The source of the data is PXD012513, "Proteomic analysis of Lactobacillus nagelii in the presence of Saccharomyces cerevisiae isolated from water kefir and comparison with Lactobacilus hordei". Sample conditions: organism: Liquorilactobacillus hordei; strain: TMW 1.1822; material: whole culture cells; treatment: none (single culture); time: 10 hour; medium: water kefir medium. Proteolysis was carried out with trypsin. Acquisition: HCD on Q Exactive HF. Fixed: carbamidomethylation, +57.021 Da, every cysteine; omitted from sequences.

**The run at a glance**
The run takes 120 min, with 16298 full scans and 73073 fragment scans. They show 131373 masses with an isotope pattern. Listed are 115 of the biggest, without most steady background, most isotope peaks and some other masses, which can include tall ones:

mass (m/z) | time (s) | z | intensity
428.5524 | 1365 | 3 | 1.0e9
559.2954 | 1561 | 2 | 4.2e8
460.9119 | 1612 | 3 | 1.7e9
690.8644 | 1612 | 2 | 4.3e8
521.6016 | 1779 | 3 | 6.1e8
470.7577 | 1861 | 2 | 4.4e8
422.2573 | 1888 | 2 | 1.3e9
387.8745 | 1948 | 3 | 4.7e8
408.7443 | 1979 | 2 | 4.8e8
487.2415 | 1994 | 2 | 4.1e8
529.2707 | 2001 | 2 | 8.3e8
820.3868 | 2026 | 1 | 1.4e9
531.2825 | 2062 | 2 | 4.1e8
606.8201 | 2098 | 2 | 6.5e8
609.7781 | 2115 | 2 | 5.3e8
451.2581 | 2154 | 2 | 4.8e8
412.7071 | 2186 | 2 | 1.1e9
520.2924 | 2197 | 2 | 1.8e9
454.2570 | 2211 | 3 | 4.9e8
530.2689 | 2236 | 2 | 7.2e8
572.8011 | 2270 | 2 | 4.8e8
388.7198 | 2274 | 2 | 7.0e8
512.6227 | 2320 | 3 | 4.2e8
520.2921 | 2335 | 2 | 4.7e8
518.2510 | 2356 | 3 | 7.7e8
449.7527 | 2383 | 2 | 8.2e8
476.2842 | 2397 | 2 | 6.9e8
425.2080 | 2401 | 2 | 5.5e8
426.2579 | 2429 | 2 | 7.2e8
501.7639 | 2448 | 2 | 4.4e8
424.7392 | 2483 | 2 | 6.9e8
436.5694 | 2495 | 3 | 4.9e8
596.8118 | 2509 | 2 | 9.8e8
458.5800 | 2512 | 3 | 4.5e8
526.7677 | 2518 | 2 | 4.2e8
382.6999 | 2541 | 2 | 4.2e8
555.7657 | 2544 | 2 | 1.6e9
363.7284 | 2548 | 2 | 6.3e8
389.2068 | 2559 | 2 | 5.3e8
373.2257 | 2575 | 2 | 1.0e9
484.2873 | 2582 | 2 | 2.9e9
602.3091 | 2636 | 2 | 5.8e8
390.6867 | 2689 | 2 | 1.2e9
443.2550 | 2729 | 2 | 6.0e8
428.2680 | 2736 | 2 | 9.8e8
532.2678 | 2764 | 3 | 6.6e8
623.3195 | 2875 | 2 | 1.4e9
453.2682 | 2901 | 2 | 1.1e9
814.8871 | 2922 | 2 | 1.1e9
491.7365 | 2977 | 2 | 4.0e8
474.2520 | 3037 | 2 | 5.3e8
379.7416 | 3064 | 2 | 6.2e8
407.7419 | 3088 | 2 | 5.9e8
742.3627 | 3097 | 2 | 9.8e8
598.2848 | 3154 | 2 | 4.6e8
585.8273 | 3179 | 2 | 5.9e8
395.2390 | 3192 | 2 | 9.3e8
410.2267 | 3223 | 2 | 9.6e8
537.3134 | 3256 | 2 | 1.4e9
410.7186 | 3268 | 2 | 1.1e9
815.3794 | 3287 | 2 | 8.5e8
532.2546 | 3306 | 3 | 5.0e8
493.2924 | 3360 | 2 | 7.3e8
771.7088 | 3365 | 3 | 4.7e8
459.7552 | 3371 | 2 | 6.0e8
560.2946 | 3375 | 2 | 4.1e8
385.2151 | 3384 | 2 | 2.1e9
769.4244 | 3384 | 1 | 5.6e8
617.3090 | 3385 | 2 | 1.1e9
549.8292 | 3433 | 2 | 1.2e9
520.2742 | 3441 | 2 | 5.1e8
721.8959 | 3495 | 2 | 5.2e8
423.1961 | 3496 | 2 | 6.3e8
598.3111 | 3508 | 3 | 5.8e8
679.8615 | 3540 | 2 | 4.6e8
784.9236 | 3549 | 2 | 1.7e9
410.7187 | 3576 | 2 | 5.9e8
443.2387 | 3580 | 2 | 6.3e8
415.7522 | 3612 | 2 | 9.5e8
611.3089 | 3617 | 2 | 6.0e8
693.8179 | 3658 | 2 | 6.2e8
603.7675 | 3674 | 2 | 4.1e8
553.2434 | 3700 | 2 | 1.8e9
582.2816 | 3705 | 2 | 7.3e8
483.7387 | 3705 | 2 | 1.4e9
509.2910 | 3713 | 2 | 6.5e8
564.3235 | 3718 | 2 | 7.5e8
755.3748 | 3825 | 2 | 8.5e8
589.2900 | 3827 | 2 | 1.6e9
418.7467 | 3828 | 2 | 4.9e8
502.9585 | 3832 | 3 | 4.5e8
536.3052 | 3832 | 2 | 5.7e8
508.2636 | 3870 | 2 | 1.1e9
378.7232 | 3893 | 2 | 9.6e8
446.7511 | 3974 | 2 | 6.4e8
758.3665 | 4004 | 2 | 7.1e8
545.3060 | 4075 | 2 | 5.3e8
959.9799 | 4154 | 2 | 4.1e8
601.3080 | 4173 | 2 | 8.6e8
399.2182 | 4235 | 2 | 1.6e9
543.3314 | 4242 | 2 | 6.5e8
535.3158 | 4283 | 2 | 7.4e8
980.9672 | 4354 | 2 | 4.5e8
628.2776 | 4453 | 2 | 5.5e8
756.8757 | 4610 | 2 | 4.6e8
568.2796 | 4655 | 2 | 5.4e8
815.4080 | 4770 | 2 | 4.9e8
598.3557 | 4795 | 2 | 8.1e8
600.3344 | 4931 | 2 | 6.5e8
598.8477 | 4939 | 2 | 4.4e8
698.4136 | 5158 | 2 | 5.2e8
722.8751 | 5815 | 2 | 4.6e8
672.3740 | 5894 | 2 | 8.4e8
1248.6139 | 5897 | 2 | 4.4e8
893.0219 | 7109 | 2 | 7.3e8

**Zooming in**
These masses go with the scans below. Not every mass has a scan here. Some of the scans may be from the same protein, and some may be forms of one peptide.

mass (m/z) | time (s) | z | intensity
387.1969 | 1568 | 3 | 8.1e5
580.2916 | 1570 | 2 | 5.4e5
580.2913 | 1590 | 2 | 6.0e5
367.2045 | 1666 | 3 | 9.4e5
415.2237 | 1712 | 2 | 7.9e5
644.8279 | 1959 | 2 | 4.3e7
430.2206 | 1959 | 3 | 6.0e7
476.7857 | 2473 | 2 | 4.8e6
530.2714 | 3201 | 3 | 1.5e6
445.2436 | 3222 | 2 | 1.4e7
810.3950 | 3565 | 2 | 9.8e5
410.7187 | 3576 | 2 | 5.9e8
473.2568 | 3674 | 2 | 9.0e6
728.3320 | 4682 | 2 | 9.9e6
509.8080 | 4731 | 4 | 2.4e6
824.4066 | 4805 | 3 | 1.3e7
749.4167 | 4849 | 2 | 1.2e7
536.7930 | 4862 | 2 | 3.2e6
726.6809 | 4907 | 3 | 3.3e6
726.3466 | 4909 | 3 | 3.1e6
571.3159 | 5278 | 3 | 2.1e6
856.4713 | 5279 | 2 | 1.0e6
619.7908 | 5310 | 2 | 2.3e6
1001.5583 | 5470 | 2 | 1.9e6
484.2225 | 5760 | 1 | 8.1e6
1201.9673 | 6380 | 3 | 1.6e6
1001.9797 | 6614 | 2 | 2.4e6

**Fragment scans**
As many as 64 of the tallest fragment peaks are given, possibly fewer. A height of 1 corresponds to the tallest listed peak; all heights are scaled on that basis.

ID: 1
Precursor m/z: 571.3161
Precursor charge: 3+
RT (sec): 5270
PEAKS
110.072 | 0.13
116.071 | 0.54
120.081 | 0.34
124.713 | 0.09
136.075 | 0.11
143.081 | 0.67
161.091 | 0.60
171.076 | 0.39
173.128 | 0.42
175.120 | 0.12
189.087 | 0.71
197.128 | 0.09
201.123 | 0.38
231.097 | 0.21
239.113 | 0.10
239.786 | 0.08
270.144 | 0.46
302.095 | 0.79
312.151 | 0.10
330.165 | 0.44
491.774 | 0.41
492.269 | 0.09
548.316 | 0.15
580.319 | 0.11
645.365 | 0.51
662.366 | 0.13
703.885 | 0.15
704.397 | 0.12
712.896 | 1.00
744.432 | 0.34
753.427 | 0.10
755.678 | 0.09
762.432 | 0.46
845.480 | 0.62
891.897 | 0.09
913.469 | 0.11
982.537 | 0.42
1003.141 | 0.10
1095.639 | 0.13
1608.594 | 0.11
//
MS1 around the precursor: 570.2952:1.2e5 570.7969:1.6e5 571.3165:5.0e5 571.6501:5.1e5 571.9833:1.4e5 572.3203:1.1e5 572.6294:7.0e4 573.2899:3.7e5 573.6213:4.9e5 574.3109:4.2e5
Peptide candidates:
- STVTEVLHTVNAATLR (0.99)
Source protein: Zinc-type alcohol dehydrogenase-like protein (BSQ49_04510, A0A3S6QNI8, Liquorilactobacillus hordei)
Peak labels: y13 2+ 712.896 | b2 189.087 | internal AA 143.081 | y8 845.480 | a2 161.091 | y6 645.365 | y14 2+ 762.432 | b3-H2O 270.144 | internal VTE 330.165 | y9 982.537 | internal TV-CO 173.128 | y9 2+ 491.774 | b2-H2O 171.076 | internal TV 201.123 | y7 744.432 | internal TE 231.097 | y10 2+ 548.316 | y13-H2O 2+ 703.885 | y10 1095.639 | immonium H 110.072 | y12 2+ 662.366 | y13-NH3 2+ 704.397 | y1 175.120 | internal HT 239.113 | y14-H2O 2+ 753.427

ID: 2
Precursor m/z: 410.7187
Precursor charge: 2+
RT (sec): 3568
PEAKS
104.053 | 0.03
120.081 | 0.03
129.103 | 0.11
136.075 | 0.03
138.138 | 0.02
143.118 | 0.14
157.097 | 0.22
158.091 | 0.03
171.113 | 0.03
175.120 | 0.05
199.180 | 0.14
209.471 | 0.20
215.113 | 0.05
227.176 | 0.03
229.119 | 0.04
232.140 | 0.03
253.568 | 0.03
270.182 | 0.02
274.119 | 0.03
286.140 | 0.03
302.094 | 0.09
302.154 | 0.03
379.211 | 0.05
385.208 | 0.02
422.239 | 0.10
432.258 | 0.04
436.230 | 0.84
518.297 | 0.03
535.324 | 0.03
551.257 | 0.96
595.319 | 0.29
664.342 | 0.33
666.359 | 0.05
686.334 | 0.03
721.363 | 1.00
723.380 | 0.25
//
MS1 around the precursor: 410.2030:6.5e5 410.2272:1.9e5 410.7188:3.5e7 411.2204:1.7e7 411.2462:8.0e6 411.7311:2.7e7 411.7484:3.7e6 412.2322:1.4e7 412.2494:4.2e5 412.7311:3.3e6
Peptide candidates: not identified

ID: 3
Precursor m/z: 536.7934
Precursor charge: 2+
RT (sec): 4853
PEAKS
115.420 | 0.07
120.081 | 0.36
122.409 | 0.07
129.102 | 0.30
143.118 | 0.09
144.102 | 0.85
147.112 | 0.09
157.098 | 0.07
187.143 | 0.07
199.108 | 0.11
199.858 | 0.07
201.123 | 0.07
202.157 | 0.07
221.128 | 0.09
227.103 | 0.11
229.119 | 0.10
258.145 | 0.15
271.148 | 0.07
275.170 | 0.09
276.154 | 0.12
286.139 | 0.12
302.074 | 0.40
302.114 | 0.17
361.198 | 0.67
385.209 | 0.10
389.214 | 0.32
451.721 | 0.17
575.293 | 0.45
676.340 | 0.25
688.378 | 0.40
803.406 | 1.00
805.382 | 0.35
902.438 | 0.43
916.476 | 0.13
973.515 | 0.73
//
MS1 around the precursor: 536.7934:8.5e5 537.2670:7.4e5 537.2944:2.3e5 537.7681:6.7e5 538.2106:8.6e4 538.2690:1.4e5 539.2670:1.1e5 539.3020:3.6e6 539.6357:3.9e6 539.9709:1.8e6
Peptide candidates:
- VGIDLWNGAK (0.99)
Source protein: Firmicu-CTERM sorting domain-containing protein (BSQ49_04440, A0A3Q8CCU9, Liquorilactobacillus hordei)
Peak labels: y7 803.406 | y9 973.515 | y5 575.293 | y6 688.378 | y4 389.214 | a2 129.102 | y3-NH3 258.145 | y8 916.476 | internal GID 286.139 | b4 385.209 | internal ID 229.119 | y1 147.112 | y3 275.170 | b2 157.098 | y2-NH3 201.123

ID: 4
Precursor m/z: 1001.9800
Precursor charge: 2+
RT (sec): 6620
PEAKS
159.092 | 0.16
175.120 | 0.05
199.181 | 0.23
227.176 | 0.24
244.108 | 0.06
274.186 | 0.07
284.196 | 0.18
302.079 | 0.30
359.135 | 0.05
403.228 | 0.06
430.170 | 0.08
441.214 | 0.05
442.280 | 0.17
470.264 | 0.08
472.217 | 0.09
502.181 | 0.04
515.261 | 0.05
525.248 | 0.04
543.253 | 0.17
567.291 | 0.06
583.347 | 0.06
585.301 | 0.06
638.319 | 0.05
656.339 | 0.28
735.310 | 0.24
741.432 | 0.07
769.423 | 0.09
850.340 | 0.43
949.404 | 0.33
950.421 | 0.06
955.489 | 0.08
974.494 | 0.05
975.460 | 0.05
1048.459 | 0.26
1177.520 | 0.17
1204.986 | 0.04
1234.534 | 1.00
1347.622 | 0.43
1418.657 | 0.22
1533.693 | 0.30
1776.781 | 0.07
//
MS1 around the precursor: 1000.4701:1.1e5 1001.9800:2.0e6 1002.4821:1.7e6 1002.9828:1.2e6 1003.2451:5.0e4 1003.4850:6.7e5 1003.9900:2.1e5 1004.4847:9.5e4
Peptide candidates:
- ILGWDALGEVVDCGDEVR (0.99)
Source protein: Zinc-type alcohol dehydrogenase-like protein (BSQ49_04510, A0A3S6QNI8, Liquorilactobacillus hordei)
Peak labels: y11 1234.534 | y7 850.340 | y12 1347.622 | y8 949.404 | y14 1533.693 | b6 656.339 | y9 1048.459 | y6 735.310 | b2 227.176 | a2 199.181 | y13 1418.657 | b3 284.196 | y10 1177.520 | immonium W 159.092 | b7 769.423 | internal LGWD 472.217 | internal GWDA 430.170 | b9 955.489 | a7 741.432 | y16 1776.781 | y2 274.186 | internal GW 244.108 | b5-H2O 567.291 | b5 585.301 | y3 403.228 | internal GWD 359.135 | y1 175.120

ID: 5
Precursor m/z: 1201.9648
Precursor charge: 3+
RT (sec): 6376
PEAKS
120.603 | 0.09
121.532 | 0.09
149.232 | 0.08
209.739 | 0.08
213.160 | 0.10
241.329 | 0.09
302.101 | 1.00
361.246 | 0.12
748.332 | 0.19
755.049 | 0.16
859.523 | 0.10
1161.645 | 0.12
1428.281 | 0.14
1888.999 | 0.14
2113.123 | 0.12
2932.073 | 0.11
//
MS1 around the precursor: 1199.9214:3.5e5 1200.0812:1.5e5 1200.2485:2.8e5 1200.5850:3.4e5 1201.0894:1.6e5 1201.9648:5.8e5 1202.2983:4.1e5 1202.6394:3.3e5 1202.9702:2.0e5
Peptide candidates:
- VYGDQNAPTDAVELKIPLSDLTTSSQSGQIITLK as its M+1 isotope (0.60)
- anything else (0.40)
Source protein: Firmicu-CTERM sorting domain-containing protein (BSQ49_04440, A0A3Q8CCU9, Liquorilactobacillus hordei), if the peptide is right
Peak labels: b7 748.332 | y18 1888.999 | y27 2+ 1428.281 | y11 1161.645 | y3 361.246 | y8 859.523

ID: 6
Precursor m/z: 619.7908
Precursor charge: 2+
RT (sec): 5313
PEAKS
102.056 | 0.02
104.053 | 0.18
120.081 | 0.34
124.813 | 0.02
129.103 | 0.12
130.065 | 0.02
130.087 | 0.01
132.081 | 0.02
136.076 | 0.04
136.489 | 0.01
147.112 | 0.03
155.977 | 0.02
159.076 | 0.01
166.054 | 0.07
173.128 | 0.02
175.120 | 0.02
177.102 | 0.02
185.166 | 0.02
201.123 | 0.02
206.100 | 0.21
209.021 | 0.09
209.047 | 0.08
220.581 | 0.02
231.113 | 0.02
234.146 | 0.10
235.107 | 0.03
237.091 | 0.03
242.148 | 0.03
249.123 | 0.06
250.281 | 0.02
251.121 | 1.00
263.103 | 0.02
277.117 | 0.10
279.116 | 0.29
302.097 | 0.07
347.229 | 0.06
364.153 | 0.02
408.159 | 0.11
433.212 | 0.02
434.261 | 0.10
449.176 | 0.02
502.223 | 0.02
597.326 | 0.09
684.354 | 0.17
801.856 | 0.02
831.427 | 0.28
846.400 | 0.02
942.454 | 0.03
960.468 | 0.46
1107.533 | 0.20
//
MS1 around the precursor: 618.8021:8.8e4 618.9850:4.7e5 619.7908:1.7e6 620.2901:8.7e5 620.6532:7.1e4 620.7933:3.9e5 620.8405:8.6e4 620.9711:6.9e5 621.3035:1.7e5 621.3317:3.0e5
Peptide candidates:
- MFEFSYSLSK (0.99)
Source protein: Firmicu-CTERM sorting domain-containing protein (BSQ49_04440, A0A3Q8CCU9, Liquorilactobacillus hordei)
Peak labels: a2 251.121 | y8 960.468 | immonium F 120.081 | b2 279.116 | y7 831.427 | y9 1107.533 | immonium M 104.053 | y6 684.354 | y1-H2O 129.103 | b3 408.159 | y2 234.146 | internal FE 277.117 | y4 434.261 | y5 597.326 | internal FE-CO 249.123 | y3 347.229 | immonium Y 136.076 | y1 147.112 | y8-H2O 942.454 | internal FS 235.107 | immonium E 102.056 | internal SL-CO 173.128 | internal SL 201.123 | internal EFS 364.153 | y1-NH3 130.087

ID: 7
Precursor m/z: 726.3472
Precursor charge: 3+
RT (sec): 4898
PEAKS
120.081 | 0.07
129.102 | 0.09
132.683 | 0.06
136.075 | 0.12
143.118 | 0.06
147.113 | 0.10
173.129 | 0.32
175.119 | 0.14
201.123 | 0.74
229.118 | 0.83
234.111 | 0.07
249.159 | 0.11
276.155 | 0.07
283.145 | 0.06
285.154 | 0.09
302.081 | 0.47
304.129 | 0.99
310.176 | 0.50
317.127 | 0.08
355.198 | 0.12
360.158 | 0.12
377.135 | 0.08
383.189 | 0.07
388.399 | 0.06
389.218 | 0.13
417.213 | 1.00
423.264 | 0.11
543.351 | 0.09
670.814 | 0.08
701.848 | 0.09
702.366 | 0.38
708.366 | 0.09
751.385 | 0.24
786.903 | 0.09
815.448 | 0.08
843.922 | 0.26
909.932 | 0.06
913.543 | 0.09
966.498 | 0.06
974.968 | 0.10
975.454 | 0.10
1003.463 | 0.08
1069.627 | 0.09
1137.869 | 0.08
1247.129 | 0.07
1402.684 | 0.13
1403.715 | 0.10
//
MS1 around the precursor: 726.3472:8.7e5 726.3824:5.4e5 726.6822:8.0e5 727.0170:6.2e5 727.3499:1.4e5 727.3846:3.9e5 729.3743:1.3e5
Peptide candidates:
- VEMMNAVGYTEHLPISEEK (0.99)
Source protein: Zinc-type alcohol dehydrogenase-like protein (BSQ49_04510, A0A3S6QNI8, Liquorilactobacillus hordei)
Peak labels: b2 229.118 | a2 201.123 | y6 702.366 | y15 2+ 843.922 | y13 2+ 751.385 | y12 1402.684 | immonium Y 136.075 | b3 360.158 | y1 147.113 | y17 2+ 974.968 | y1-H2O 129.102 | internal NAV 285.154 | y14 2+ 786.903 | y12 2+ 701.848 | y7 815.448 | internal MNA 317.127 | y2 276.155

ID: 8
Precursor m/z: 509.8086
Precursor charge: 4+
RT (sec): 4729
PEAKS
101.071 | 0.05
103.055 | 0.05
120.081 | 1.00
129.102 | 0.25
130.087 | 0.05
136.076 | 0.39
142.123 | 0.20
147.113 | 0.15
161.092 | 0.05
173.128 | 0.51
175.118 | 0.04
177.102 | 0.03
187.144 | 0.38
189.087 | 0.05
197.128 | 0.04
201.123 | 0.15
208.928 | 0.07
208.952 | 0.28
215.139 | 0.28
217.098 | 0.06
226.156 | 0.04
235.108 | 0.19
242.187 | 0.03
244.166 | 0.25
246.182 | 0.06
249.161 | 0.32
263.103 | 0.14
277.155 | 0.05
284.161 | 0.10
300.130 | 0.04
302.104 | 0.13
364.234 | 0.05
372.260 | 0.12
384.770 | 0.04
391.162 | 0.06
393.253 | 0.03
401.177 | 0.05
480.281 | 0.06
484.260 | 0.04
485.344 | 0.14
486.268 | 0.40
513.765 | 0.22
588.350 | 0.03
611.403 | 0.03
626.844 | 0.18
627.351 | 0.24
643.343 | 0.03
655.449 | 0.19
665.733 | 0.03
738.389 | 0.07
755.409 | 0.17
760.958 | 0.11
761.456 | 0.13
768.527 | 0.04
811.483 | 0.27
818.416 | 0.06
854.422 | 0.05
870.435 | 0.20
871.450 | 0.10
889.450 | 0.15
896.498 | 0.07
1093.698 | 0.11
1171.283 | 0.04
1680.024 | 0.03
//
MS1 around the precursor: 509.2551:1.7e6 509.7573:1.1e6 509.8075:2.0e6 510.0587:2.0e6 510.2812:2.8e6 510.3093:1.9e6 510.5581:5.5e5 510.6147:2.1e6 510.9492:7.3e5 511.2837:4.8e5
Peptide candidates:
- ITSITGNQKPLDLGLLKPK (0.99)
Source protein: Zinc-type alcohol dehydrogenase-like protein (BSQ49_04510, A0A3S6QNI8, Liquorilactobacillus hordei)
Peak labels: a2 187.144 | b2 215.139 | y15 2+ 811.483 | y2 244.166 | y1-H2O 129.102 | y6 655.449 | y1 147.113 | y4 485.344 | y14 2+ isotope 761.456 | y3 372.260 | y14 2+ 760.958 | y10 1093.698 | b3-H2O 284.161 | internal TGNQ 401.177 | immonium Q 101.071 | y1-NH3 130.087 | y7 768.527 | b2-H2O 197.128 | internal GNQ 300.130 | y2-H2O 226.156 | y7 2+ 384.770 | y11 2+ 611.403
Likely co-fragmented peptide: YILLHANAFPVDR, 3+, precursor 510.28. Ions: y1 175.118 | b2 277.155 | y4 486.268 | y7 818.416 | y8 889.450 | b8 896.498

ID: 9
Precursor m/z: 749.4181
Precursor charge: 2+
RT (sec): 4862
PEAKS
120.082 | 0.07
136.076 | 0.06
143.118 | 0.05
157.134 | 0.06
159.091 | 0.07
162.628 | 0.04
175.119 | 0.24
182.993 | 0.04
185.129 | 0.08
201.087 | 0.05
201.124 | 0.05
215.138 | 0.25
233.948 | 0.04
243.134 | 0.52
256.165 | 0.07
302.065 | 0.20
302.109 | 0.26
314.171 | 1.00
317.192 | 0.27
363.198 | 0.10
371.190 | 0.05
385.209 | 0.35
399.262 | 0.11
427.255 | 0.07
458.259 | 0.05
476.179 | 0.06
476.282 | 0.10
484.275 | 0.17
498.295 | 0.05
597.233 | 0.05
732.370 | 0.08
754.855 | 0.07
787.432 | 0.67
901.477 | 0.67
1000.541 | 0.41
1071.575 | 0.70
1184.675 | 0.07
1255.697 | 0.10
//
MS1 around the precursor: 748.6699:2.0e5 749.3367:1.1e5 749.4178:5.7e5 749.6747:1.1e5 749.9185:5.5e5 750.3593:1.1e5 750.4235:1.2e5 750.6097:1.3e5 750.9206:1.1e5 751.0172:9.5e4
Peptide candidates:
- IEAIAVNPVDISTR (0.99)
Source protein: Zinc-type alcohol dehydrogenase-like protein (BSQ49_04510, A0A3S6QNI8, Liquorilactobacillus hordei)
Peak labels: b3 314.171 | y10 1071.575 | y7 787.432 | y8 901.477 | b2 243.134 | y9 1000.541 | internal EAIA 385.209 | a2 215.138 | y1 175.119 | a4 399.262 | y12 1255.697 | y3 363.198 | y4 476.282 | internal AI 185.129 | b4 427.255 | internal AIA 256.165 | internal AI-CO 157.134 | internal IS 201.124 | internal EA 201.087 | b5 498.295

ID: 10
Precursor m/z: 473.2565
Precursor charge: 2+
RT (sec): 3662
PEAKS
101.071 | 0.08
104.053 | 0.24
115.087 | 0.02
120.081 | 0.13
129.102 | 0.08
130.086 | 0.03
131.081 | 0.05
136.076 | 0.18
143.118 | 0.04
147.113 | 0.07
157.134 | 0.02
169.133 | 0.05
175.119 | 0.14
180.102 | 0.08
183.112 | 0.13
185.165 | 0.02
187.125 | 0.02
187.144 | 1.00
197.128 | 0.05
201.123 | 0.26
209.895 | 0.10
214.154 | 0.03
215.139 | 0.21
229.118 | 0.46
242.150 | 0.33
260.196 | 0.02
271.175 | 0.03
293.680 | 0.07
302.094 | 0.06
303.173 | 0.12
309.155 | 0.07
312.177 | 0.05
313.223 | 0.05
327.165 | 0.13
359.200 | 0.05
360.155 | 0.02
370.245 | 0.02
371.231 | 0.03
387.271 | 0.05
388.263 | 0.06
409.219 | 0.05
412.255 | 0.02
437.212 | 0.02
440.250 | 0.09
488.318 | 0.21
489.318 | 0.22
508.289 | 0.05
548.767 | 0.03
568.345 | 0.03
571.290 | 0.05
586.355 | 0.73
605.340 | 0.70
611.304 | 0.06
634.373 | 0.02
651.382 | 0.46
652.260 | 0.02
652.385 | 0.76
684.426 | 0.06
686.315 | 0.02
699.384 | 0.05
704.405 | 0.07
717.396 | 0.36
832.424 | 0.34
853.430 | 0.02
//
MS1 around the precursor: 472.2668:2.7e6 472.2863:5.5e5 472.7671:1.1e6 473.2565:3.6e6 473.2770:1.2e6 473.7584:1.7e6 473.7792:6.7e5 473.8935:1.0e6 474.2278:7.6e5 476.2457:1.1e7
Peptide candidates:
- IDMPTQLK (0.99)
Source protein: Zinc-type alcohol dehydrogenase-like protein (BSQ49_04510, A0A3S6QNI8, Liquorilactobacillus hordei)
Peak labels: y5 586.355 | b2 229.118 | y6 717.396 | y7 832.424 | a2 201.123 | immonium M 104.053 | internal PTQ 327.165 | internal PTQL 440.250 | immonium Q 101.071 | y1-H2O 129.102 | y1 147.113 | internal PTQ-H2O 309.155 | y5 2+ 293.680 | y6-H2O 699.384 | y6 2+ 359.200 | y5-H2O 568.345 | y1-NH3 130.086 | y3-NH3 371.231 | y3-H2O 370.245 | y2 260.196 | b6 686.315 | b3 360.155

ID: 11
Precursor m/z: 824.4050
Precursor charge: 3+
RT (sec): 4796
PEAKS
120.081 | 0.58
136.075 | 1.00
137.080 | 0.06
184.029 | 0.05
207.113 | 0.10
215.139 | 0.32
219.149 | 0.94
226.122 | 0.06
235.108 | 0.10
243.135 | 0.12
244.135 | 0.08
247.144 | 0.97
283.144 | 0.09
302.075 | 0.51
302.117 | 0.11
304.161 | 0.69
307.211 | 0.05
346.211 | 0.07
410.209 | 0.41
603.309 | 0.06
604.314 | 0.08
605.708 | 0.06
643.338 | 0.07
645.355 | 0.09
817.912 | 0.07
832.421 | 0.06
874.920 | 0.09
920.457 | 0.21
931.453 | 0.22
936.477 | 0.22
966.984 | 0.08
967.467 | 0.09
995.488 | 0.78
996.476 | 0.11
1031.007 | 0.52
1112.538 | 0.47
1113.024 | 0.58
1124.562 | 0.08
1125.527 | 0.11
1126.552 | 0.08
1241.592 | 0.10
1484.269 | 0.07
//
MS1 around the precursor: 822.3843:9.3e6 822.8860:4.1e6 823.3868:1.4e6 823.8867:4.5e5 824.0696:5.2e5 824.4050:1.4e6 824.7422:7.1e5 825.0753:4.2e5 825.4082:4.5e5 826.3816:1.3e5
Peptide candidates:
- VFYAGAIDRPGSNADYQLIDER as its M+1 isotope (0.90)
Source protein: Zinc-type alcohol dehydrogenase-like protein (BSQ49_04510, A0A3S6QNI8, Liquorilactobacillus hordei)
Peak labels: immonium Y 136.075 | b2 247.144 | a2 219.149 | y18 2+ 995.488 | y2 304.161 | immonium F 120.081 | y19 2+ 1031.007 | y20 2+ 1112.538 | b3 410.209 | y7 936.477 | y16 2+ 931.453 | internal YA-CO 207.113 | internal YA 235.108 | y15 2+ 874.920 | y5 645.355 | y17 2+ 966.984 | immonium Y isotope 137.080

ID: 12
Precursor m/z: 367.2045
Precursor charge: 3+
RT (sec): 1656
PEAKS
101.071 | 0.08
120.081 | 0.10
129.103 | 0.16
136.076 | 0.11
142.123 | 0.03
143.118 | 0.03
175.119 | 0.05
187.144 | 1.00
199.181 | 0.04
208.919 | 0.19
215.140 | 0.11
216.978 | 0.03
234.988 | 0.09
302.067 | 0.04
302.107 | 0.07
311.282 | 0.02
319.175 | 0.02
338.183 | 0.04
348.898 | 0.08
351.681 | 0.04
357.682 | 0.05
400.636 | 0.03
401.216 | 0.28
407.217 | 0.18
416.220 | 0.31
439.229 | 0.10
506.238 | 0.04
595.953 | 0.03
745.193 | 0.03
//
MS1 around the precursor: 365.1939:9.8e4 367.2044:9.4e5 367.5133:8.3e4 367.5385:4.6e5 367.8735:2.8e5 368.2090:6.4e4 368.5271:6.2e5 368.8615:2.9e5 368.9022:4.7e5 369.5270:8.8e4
Peptide candidates: no confident match

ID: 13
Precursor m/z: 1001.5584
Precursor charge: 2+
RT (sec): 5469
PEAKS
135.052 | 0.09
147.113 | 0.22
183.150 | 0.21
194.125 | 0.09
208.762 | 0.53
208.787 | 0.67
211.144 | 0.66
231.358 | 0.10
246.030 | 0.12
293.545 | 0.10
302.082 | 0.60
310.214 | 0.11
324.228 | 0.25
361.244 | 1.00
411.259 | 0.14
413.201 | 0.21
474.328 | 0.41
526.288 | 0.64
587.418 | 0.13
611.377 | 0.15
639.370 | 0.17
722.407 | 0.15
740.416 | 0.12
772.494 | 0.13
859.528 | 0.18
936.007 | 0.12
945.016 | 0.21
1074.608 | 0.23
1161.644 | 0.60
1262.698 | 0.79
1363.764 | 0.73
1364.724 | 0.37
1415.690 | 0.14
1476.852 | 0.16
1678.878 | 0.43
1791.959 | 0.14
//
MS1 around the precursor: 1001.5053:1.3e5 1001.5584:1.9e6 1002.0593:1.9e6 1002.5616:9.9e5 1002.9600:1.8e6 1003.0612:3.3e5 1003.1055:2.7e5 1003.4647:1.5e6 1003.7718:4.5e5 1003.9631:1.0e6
Peptide candidates:
- IPLSDLTTSSQSGQIITLK (0.99)
Source protein: Firmicu-CTERM sorting domain-containing protein (BSQ49_04440, A0A3Q8CCU9, Liquorilactobacillus hordei)
Peak labels: y3 361.244 | y12 1262.698 | y13 1363.764 | b2 211.144 | b5 526.288 | y11 1161.644 | y16 1678.878 | y4 474.328 | b3 324.228 | y10 1074.608 | y1 147.113 | internal PLSD 413.201 | a2 183.150 | y18 2+ 945.016 | y8 859.528 | b6 639.370 | b7-H2O 722.407 | a6 611.377 | b14 1415.690 | y17 1791.959 | b4 411.259 | y5 587.418 | y7 772.494 | b7 740.416 | y18-H2O 2+ 936.007

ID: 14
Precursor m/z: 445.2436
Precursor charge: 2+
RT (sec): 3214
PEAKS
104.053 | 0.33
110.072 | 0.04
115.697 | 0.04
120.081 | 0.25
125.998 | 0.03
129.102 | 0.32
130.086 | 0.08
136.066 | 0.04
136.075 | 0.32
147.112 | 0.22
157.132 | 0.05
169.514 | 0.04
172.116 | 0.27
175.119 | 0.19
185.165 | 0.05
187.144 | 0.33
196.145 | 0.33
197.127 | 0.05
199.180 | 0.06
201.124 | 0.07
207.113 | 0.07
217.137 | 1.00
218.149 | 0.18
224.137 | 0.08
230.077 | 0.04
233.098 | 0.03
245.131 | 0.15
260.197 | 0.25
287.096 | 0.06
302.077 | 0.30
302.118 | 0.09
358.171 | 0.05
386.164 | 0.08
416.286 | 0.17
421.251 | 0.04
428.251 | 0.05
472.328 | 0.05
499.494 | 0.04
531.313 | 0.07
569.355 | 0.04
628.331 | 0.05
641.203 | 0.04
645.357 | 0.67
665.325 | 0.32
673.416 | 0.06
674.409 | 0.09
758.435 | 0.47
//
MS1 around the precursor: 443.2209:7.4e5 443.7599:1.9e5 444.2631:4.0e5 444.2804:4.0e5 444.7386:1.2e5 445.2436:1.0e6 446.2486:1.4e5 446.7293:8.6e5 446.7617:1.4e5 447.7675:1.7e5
Peptide candidates:
- MLNDGVLK (0.99)
Source protein: Zinc-type alcohol dehydrogenase-like protein (BSQ49_04510, A0A3S6QNI8, Liquorilactobacillus hordei)
Peak labels: a2 217.137 | y6 645.357 | y7 758.435 | immonium M 104.053 | y1-H2O 129.102 | y2 260.197 | y1 147.112 | y4 416.286 | b2 245.131 | y1-NH3 130.086 | internal NDGV 386.164 | y5 531.313 | internal NDG 287.096 | y6-NH3 628.331 | internal ND 230.077

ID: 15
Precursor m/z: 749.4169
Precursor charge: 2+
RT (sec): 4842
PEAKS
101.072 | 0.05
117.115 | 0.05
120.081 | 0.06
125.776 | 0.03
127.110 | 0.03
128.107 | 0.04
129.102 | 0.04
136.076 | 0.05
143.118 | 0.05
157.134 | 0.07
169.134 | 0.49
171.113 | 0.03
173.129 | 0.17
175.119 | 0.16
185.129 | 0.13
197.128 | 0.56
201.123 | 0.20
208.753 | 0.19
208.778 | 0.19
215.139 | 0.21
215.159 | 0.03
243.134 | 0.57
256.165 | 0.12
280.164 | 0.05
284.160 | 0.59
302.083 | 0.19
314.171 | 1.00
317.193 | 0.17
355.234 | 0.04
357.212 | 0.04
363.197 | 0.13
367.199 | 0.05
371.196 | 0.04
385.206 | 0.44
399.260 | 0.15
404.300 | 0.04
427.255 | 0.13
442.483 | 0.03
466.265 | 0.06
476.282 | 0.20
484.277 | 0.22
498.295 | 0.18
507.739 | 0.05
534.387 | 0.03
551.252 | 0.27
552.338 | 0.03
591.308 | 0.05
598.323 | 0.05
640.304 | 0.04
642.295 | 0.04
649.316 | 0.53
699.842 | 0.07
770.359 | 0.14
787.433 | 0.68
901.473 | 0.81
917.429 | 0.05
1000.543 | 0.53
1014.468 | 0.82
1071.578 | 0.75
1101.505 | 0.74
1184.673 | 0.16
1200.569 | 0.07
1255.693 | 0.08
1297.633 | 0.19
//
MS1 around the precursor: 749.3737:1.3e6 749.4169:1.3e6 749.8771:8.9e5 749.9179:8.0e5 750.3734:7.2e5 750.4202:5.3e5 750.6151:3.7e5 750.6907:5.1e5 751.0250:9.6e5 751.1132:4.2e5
The same precursor as scan 9 and at about the same time. The peaks in common include scan 9's y1, y3, y4, y7, y8, y9, y10 and y12.
Peptide candidates:
- IEAIAVNPVDISTR (0.99)
Source protein: Zinc-type alcohol dehydrogenase-like protein (BSQ49_04510, A0A3S6QNI8, Liquorilactobacillus hordei)
Peak labels: b3 314.171 | y8 901.473 | y10 1071.578 | y7 787.433 | b2 243.134 | internal PV 197.128 | y9 1000.543 | internal PV-CO 169.134 | internal EAIA 385.206 | a2 215.139 | internal IS 201.123 | y4 476.282 | b5 498.295 | internal IS-CO 173.129 | y11 1184.673 | y1 175.119 | a4 399.260 | b4 427.255 | y3 363.197 | internal AI 185.129 | internal AIA 256.165 | y12 1255.693 | internal AI-CO 157.134 | internal AV-CO 143.118 | y5 591.308 | internal AIAV 355.234 | internal AV 171.113

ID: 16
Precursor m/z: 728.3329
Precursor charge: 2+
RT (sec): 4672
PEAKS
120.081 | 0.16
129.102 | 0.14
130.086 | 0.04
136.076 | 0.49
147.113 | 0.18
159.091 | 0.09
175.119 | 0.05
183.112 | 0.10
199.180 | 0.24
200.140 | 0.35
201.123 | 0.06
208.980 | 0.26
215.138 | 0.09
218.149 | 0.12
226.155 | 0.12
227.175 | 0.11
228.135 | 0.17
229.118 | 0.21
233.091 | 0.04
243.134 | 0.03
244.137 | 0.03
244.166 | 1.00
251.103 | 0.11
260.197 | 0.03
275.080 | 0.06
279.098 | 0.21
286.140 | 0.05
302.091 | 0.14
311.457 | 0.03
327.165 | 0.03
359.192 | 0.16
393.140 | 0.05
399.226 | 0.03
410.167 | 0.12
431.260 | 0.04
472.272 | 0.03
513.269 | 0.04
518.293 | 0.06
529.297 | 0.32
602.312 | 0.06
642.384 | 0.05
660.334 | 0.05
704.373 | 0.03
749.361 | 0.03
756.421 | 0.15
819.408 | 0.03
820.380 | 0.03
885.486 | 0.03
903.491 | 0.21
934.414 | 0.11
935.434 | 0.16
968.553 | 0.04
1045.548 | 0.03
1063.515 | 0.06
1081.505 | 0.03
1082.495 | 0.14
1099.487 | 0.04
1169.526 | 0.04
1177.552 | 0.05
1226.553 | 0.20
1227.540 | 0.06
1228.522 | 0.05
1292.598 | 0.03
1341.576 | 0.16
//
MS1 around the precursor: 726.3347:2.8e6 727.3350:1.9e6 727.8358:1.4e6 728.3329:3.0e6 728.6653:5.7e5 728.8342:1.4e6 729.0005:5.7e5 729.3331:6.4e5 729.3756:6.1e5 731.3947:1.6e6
Peptide candidates:
- IDGSFDDWSNVAK as its M+2 isotope (0.99)
Source protein: Firmicu-CTERM sorting domain-containing protein (BSQ49_04440, A0A3Q8CCU9, Liquorilactobacillus hordei)
Peak labels: y2-H2O 200.140 | b2 229.118 | y1 147.113 | immonium F 120.081 | y1-H2O 129.102 | y2 218.149 | y8 934.414 | immonium W 159.091 | a2 201.123 | y5 518.293 | b3 286.140 | y4 431.260 | y1-NH3 130.086 | y7 819.408 | y6 704.373 | y9 1081.505

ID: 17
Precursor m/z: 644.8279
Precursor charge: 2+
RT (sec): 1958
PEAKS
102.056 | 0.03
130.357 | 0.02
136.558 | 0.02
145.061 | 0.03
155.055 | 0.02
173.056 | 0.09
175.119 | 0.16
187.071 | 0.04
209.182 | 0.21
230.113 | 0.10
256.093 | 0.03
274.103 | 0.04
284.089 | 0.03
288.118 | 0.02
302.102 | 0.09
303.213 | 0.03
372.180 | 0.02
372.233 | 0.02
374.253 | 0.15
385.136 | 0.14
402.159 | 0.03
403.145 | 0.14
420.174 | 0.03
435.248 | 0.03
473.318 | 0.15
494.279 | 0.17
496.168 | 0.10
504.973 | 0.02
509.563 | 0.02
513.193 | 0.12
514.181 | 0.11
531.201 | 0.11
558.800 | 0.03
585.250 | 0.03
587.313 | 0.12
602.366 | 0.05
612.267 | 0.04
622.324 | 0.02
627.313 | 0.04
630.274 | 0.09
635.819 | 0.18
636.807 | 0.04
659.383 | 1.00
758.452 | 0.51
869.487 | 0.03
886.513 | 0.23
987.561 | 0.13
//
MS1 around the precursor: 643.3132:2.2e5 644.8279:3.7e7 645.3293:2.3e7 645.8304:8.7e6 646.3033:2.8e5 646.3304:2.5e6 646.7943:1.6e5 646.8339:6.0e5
Peptide candidates:
- EASDQTINALAR (0.90)
Source protein: IML2-like protein YKR018C (YKR018C, P36114, Saccharomyces cerevisiae) (or a close relative)
Peak labels: y7 758.452 | y8 886.513 | prec-H2O 2+ 635.819 | y1 175.119 | b4-H2O 385.136 | b4 403.145 | b5-H2O 513.193 | b5-NH3 514.181 | b5 531.201 | internal ASD 274.103 | y8-NH3 869.487 | a1 102.056 | y8-NH3 2+ 435.248 | internal ASD-H2O 256.093 | internal ASDQ 402.159 | b3 288.118

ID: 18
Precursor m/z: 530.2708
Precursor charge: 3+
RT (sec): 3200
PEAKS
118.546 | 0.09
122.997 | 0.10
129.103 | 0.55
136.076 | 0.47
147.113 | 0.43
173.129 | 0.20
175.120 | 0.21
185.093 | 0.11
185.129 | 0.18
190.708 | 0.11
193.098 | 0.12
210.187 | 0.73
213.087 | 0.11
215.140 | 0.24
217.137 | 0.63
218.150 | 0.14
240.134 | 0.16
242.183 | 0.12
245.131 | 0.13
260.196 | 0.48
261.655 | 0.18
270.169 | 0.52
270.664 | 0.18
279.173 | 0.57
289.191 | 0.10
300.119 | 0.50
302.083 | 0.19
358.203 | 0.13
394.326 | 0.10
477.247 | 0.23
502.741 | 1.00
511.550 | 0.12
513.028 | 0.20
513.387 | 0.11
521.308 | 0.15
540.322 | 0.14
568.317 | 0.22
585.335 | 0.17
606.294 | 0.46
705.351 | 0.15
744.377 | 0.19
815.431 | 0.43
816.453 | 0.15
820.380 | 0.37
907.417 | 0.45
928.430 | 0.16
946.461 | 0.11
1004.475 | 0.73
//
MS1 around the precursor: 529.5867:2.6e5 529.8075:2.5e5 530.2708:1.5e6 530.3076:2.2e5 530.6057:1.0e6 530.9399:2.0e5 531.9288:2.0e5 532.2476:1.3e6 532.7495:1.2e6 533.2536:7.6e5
Peptide candidates:
- QKNTIPSDVEGMAAK (0.99)
Source protein: Firmicu-CTERM sorting domain-containing protein (BSQ49_04440, A0A3Q8CCU9, Liquorilactobacillus hordei)
Peak labels: y10 2+ 502.741 | y10 1004.475 | y1-H2O 129.103 | internal PSD 300.119 | y6 606.294 | y9 907.417 | y1 147.113 | y8 820.380 | y5 477.247 | b5-NH3 568.317 | b5 585.335 | b2-NH3 240.134 | y7 705.351 | y2 218.150 | y3 289.191

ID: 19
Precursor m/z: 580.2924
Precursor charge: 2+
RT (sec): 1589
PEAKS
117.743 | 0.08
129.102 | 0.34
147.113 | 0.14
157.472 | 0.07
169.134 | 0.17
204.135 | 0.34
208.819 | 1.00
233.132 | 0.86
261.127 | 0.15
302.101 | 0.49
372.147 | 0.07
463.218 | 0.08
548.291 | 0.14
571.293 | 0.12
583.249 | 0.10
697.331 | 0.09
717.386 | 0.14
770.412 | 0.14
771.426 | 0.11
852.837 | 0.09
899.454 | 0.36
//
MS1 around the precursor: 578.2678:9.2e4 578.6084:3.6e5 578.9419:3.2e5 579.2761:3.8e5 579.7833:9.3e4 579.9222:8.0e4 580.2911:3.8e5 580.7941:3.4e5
Peptide candidates:
- M(ox)IETNHTIGK (0.90)
Source protein: Zinc-type alcohol dehydrogenase-like protein (BSQ49_04510, A0A3S6QNI8, Liquorilactobacillus hordei)
Peak labels: a2 233.132 | y8 899.454 | y2 204.135 | y1-H2O 129.102 | b2 261.127 | prec-CH4SO 2+ 548.291 | y1 147.113 | y7 770.412 | prec-H2O 2+ 571.293

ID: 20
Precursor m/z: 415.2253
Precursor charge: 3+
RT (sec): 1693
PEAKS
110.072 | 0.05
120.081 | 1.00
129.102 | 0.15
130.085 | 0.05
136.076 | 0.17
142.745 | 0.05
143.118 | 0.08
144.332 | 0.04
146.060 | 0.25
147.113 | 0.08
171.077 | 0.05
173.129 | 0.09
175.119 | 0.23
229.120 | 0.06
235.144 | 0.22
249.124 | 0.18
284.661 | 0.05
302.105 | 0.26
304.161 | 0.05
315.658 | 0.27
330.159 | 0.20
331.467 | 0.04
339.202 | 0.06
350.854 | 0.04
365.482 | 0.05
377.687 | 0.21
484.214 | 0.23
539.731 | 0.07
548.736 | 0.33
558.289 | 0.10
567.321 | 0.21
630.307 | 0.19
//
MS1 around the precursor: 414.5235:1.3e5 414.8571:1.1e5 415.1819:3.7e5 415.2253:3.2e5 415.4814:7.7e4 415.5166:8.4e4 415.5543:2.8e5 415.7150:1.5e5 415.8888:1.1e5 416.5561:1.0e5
Peptide candidates: unknown

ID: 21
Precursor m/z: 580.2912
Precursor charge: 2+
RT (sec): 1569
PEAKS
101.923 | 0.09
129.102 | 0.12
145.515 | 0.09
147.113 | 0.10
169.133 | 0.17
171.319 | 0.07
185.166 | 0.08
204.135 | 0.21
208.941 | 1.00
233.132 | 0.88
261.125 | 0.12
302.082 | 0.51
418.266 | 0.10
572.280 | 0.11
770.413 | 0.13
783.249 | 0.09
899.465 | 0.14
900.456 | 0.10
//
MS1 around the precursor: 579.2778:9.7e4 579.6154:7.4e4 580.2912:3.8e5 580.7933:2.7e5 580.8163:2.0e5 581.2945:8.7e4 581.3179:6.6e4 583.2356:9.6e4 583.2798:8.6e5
The same precursor as scan 19 and at about the same time. Recurring here: that scan's b2, y1, y2, y7 and y8.
Peptide candidates:
- M(ox)IETNHTIGK (0.99)
Source protein: Zinc-type alcohol dehydrogenase-like protein (BSQ49_04510, A0A3S6QNI8, Liquorilactobacillus hordei)
Peak labels: a2 233.132 | y2 204.135 | y8 899.465 | y7 770.413 | b2 261.125 | y1-H2O 129.102 | y4 418.266 | y1 147.113

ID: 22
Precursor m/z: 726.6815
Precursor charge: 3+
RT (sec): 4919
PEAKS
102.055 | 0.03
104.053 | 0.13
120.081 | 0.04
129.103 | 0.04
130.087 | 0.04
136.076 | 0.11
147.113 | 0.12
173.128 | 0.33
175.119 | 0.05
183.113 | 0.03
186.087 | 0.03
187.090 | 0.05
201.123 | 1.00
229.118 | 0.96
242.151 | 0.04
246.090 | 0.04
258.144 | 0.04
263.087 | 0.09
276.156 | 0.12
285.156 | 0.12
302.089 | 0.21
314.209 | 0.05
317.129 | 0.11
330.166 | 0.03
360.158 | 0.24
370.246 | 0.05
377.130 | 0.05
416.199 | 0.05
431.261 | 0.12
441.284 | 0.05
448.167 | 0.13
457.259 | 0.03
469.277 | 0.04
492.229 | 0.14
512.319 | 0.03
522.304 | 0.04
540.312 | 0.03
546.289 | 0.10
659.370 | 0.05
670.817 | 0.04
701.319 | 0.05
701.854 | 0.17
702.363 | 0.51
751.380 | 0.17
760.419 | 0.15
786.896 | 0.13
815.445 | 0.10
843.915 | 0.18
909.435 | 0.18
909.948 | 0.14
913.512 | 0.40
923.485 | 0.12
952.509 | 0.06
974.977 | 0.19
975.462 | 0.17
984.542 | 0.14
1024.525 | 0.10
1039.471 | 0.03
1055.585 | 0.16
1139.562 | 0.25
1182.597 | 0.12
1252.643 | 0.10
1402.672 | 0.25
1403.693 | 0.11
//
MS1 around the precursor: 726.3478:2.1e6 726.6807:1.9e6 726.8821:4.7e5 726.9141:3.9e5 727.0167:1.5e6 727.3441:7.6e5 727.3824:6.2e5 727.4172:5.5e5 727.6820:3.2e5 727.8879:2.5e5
Peptide candidates:
- VEMMNAVGYTEHLPISEEK as its M+1 isotope (0.99)
Source protein: Zinc-type alcohol dehydrogenase-like protein (BSQ49_04510, A0A3S6QNI8, Liquorilactobacillus hordei)
Peak labels: a2 201.123 | b2 229.118 | y6 702.363 | y12 1402.672 | b3 360.158 | y15 2+ 843.915 | y16 2+ 909.435 | y12 2+ 701.854 | y13 2+ 751.380 | y4 492.229 | immonium M 104.053 | internal MMNA 448.167 | y14 2+ 786.896 | y2 276.156 | internal NAV 285.156 | y1 147.113 | y10 1182.597 | immonium Y 136.076 | internal MNA 317.129 | y7 815.445 | internal MM 263.087 | y8 952.509 | internal MMN 377.130 | y2-H2O 258.144 | y1-H2O 129.103 | internal MN 246.090 | y1-NH3 130.087 | internal NA 186.087 | y18 2+ 1039.471 | immonium E 102.055 | internal ISE 330.166

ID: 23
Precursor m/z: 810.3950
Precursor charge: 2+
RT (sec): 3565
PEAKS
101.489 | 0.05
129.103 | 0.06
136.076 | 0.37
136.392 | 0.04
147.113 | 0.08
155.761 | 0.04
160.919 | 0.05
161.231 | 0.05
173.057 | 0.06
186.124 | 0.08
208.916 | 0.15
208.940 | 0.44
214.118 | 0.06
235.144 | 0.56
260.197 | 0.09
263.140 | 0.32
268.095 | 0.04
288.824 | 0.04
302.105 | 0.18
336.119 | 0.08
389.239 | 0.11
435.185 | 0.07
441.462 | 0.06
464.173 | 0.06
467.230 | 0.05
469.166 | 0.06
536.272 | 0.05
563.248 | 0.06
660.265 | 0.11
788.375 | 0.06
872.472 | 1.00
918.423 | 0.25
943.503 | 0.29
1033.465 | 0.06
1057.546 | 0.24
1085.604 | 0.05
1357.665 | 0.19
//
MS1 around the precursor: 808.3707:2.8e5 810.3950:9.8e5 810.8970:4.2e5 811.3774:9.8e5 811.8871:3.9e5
Peptide candidates:
- VYGDQNAPTDAVELK (0.99)
Source protein: Firmicu-CTERM sorting domain-containing protein (BSQ49_04440, A0A3Q8CCU9, Liquorilactobacillus hordei)
Peak labels: y8 872.472 | a2 235.144 | immonium Y 136.076 | b2 263.140 | y9 943.503 | y10 1057.546 | y13 1357.665 | b6-NH3 660.265 | y3 389.239 | y2 260.197 | y1 147.113 | internal YGD 336.119 | b4 435.185 | b5 563.248 | y1-H2O 129.103 | internal GD 173.057

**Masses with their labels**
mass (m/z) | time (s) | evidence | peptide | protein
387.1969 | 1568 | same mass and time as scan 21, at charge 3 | M(ox)IETNHTIGK | Zinc-type alcohol dehydrogenase-like protein (A0A3S6QNI8)
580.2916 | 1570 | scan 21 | M(ox)IETNHTIGK | Zinc-type alcohol dehydrogenase-like protein (A0A3S6QNI8)
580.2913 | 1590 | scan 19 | M(ox)IETNHTIGK | Zinc-type alcohol dehydrogenase-like protein (A0A3S6QNI8)
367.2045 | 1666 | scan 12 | unlabelled | -
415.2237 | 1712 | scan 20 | unlabelled | -
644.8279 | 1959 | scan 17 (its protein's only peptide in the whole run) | EASDQTINALAR | YKR018C (or a close relative) (rests on one peptide)
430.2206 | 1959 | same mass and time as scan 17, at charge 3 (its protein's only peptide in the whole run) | EASDQTINALAR | YKR018C (or a close relative) (rests on one peptide)
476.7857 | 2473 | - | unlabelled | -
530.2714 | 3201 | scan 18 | QKNTIPSDVEGMAAK | Firmicu-CTERM sorting domain-containing protein (A0A3Q8CCU9)
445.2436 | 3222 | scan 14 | MLNDGVLK | Zinc-type alcohol dehydrogenase-like protein (A0A3S6QNI8)
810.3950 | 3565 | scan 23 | VYGDQNAPTDAVELK | Firmicu-CTERM sorting domain-containing protein (A0A3Q8CCU9)
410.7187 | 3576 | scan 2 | unlabelled | -
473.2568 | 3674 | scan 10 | IDMPTQLK | Zinc-type alcohol dehydrogenase-like protein (A0A3S6QNI8)
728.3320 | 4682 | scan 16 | IDGSFDDWSNVAK as its M+2 isotope | Firmicu-CTERM sorting domain-containing protein (A0A3Q8CCU9)
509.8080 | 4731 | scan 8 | ITSITGNQKPLDLGLLKPK | Zinc-type alcohol dehydrogenase-like protein (A0A3S6QNI8)
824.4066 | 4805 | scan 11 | VFYAGAIDRPGSNADYQLIDER as its M+1 isotope | Zinc-type alcohol dehydrogenase-like protein (A0A3S6QNI8)
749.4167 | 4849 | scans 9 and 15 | IEAIAVNPVDISTR | Zinc-type alcohol dehydrogenase-like protein (A0A3S6QNI8)
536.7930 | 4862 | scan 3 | VGIDLWNGAK | Firmicu-CTERM sorting domain-containing protein (A0A3Q8CCU9)
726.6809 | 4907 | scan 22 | VEMMNAVGYTEHLPISEEK as its M+1 isotope | Zinc-type alcohol dehydrogenase-like protein (A0A3S6QNI8)
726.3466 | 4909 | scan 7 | VEMMNAVGYTEHLPISEEK | Zinc-type alcohol dehydrogenase-like protein (A0A3S6QNI8)
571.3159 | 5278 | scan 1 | STVTEVLHTVNAATLR | Zinc-type alcohol dehydrogenase-like protein (A0A3S6QNI8)
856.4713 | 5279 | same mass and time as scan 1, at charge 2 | STVTEVLHTVNAATLR | Zinc-type alcohol dehydrogenase-like protein (A0A3S6QNI8)
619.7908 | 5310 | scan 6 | MFEFSYSLSK | Firmicu-CTERM sorting domain-containing protein (A0A3Q8CCU9)
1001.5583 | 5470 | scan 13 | IPLSDLTTSSQSGQIITLK | Firmicu-CTERM sorting domain-containing protein (A0A3Q8CCU9)
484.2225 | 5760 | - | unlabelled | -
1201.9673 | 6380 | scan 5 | VYGDQNAPTDAVELKIPLSDLTTSSQSGQIITLK as its M+1 isotope (uncertain) | Firmicu-CTERM sorting domain-containing protein (A0A3Q8CCU9), if the peptide is right
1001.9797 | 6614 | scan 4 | ILGWDALGEVVDCGDEVR | Zinc-type alcohol dehydrogenase-like protein (A0A3S6QNI8)

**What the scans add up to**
- Scans 1, 4, 7, 8, 9, 10, 11, 14, 15, 19, 21 and 22: 9 peptides of Zinc-type alcohol dehydrogenase-like protein (BSQ49_04510, A0A3S6QNI8, Liquorilactobacillus hordei). These scans cover residues 2-20, 41-54, 68-85, 93-114, 211-218, 251-269, 302-325 and 330-339 of its 344 residues.
- Scans 3, 6, 13, 16, 18 and 23: 6 peptides of Firmicu-CTERM sorting domain-containing protein (BSQ49_04440, A0A3Q8CCU9, Liquorilactobacillus hordei). These scans cover residues 34-46, 135-144 and 318-376 of its 421 residues. Scan 5 may belong here too.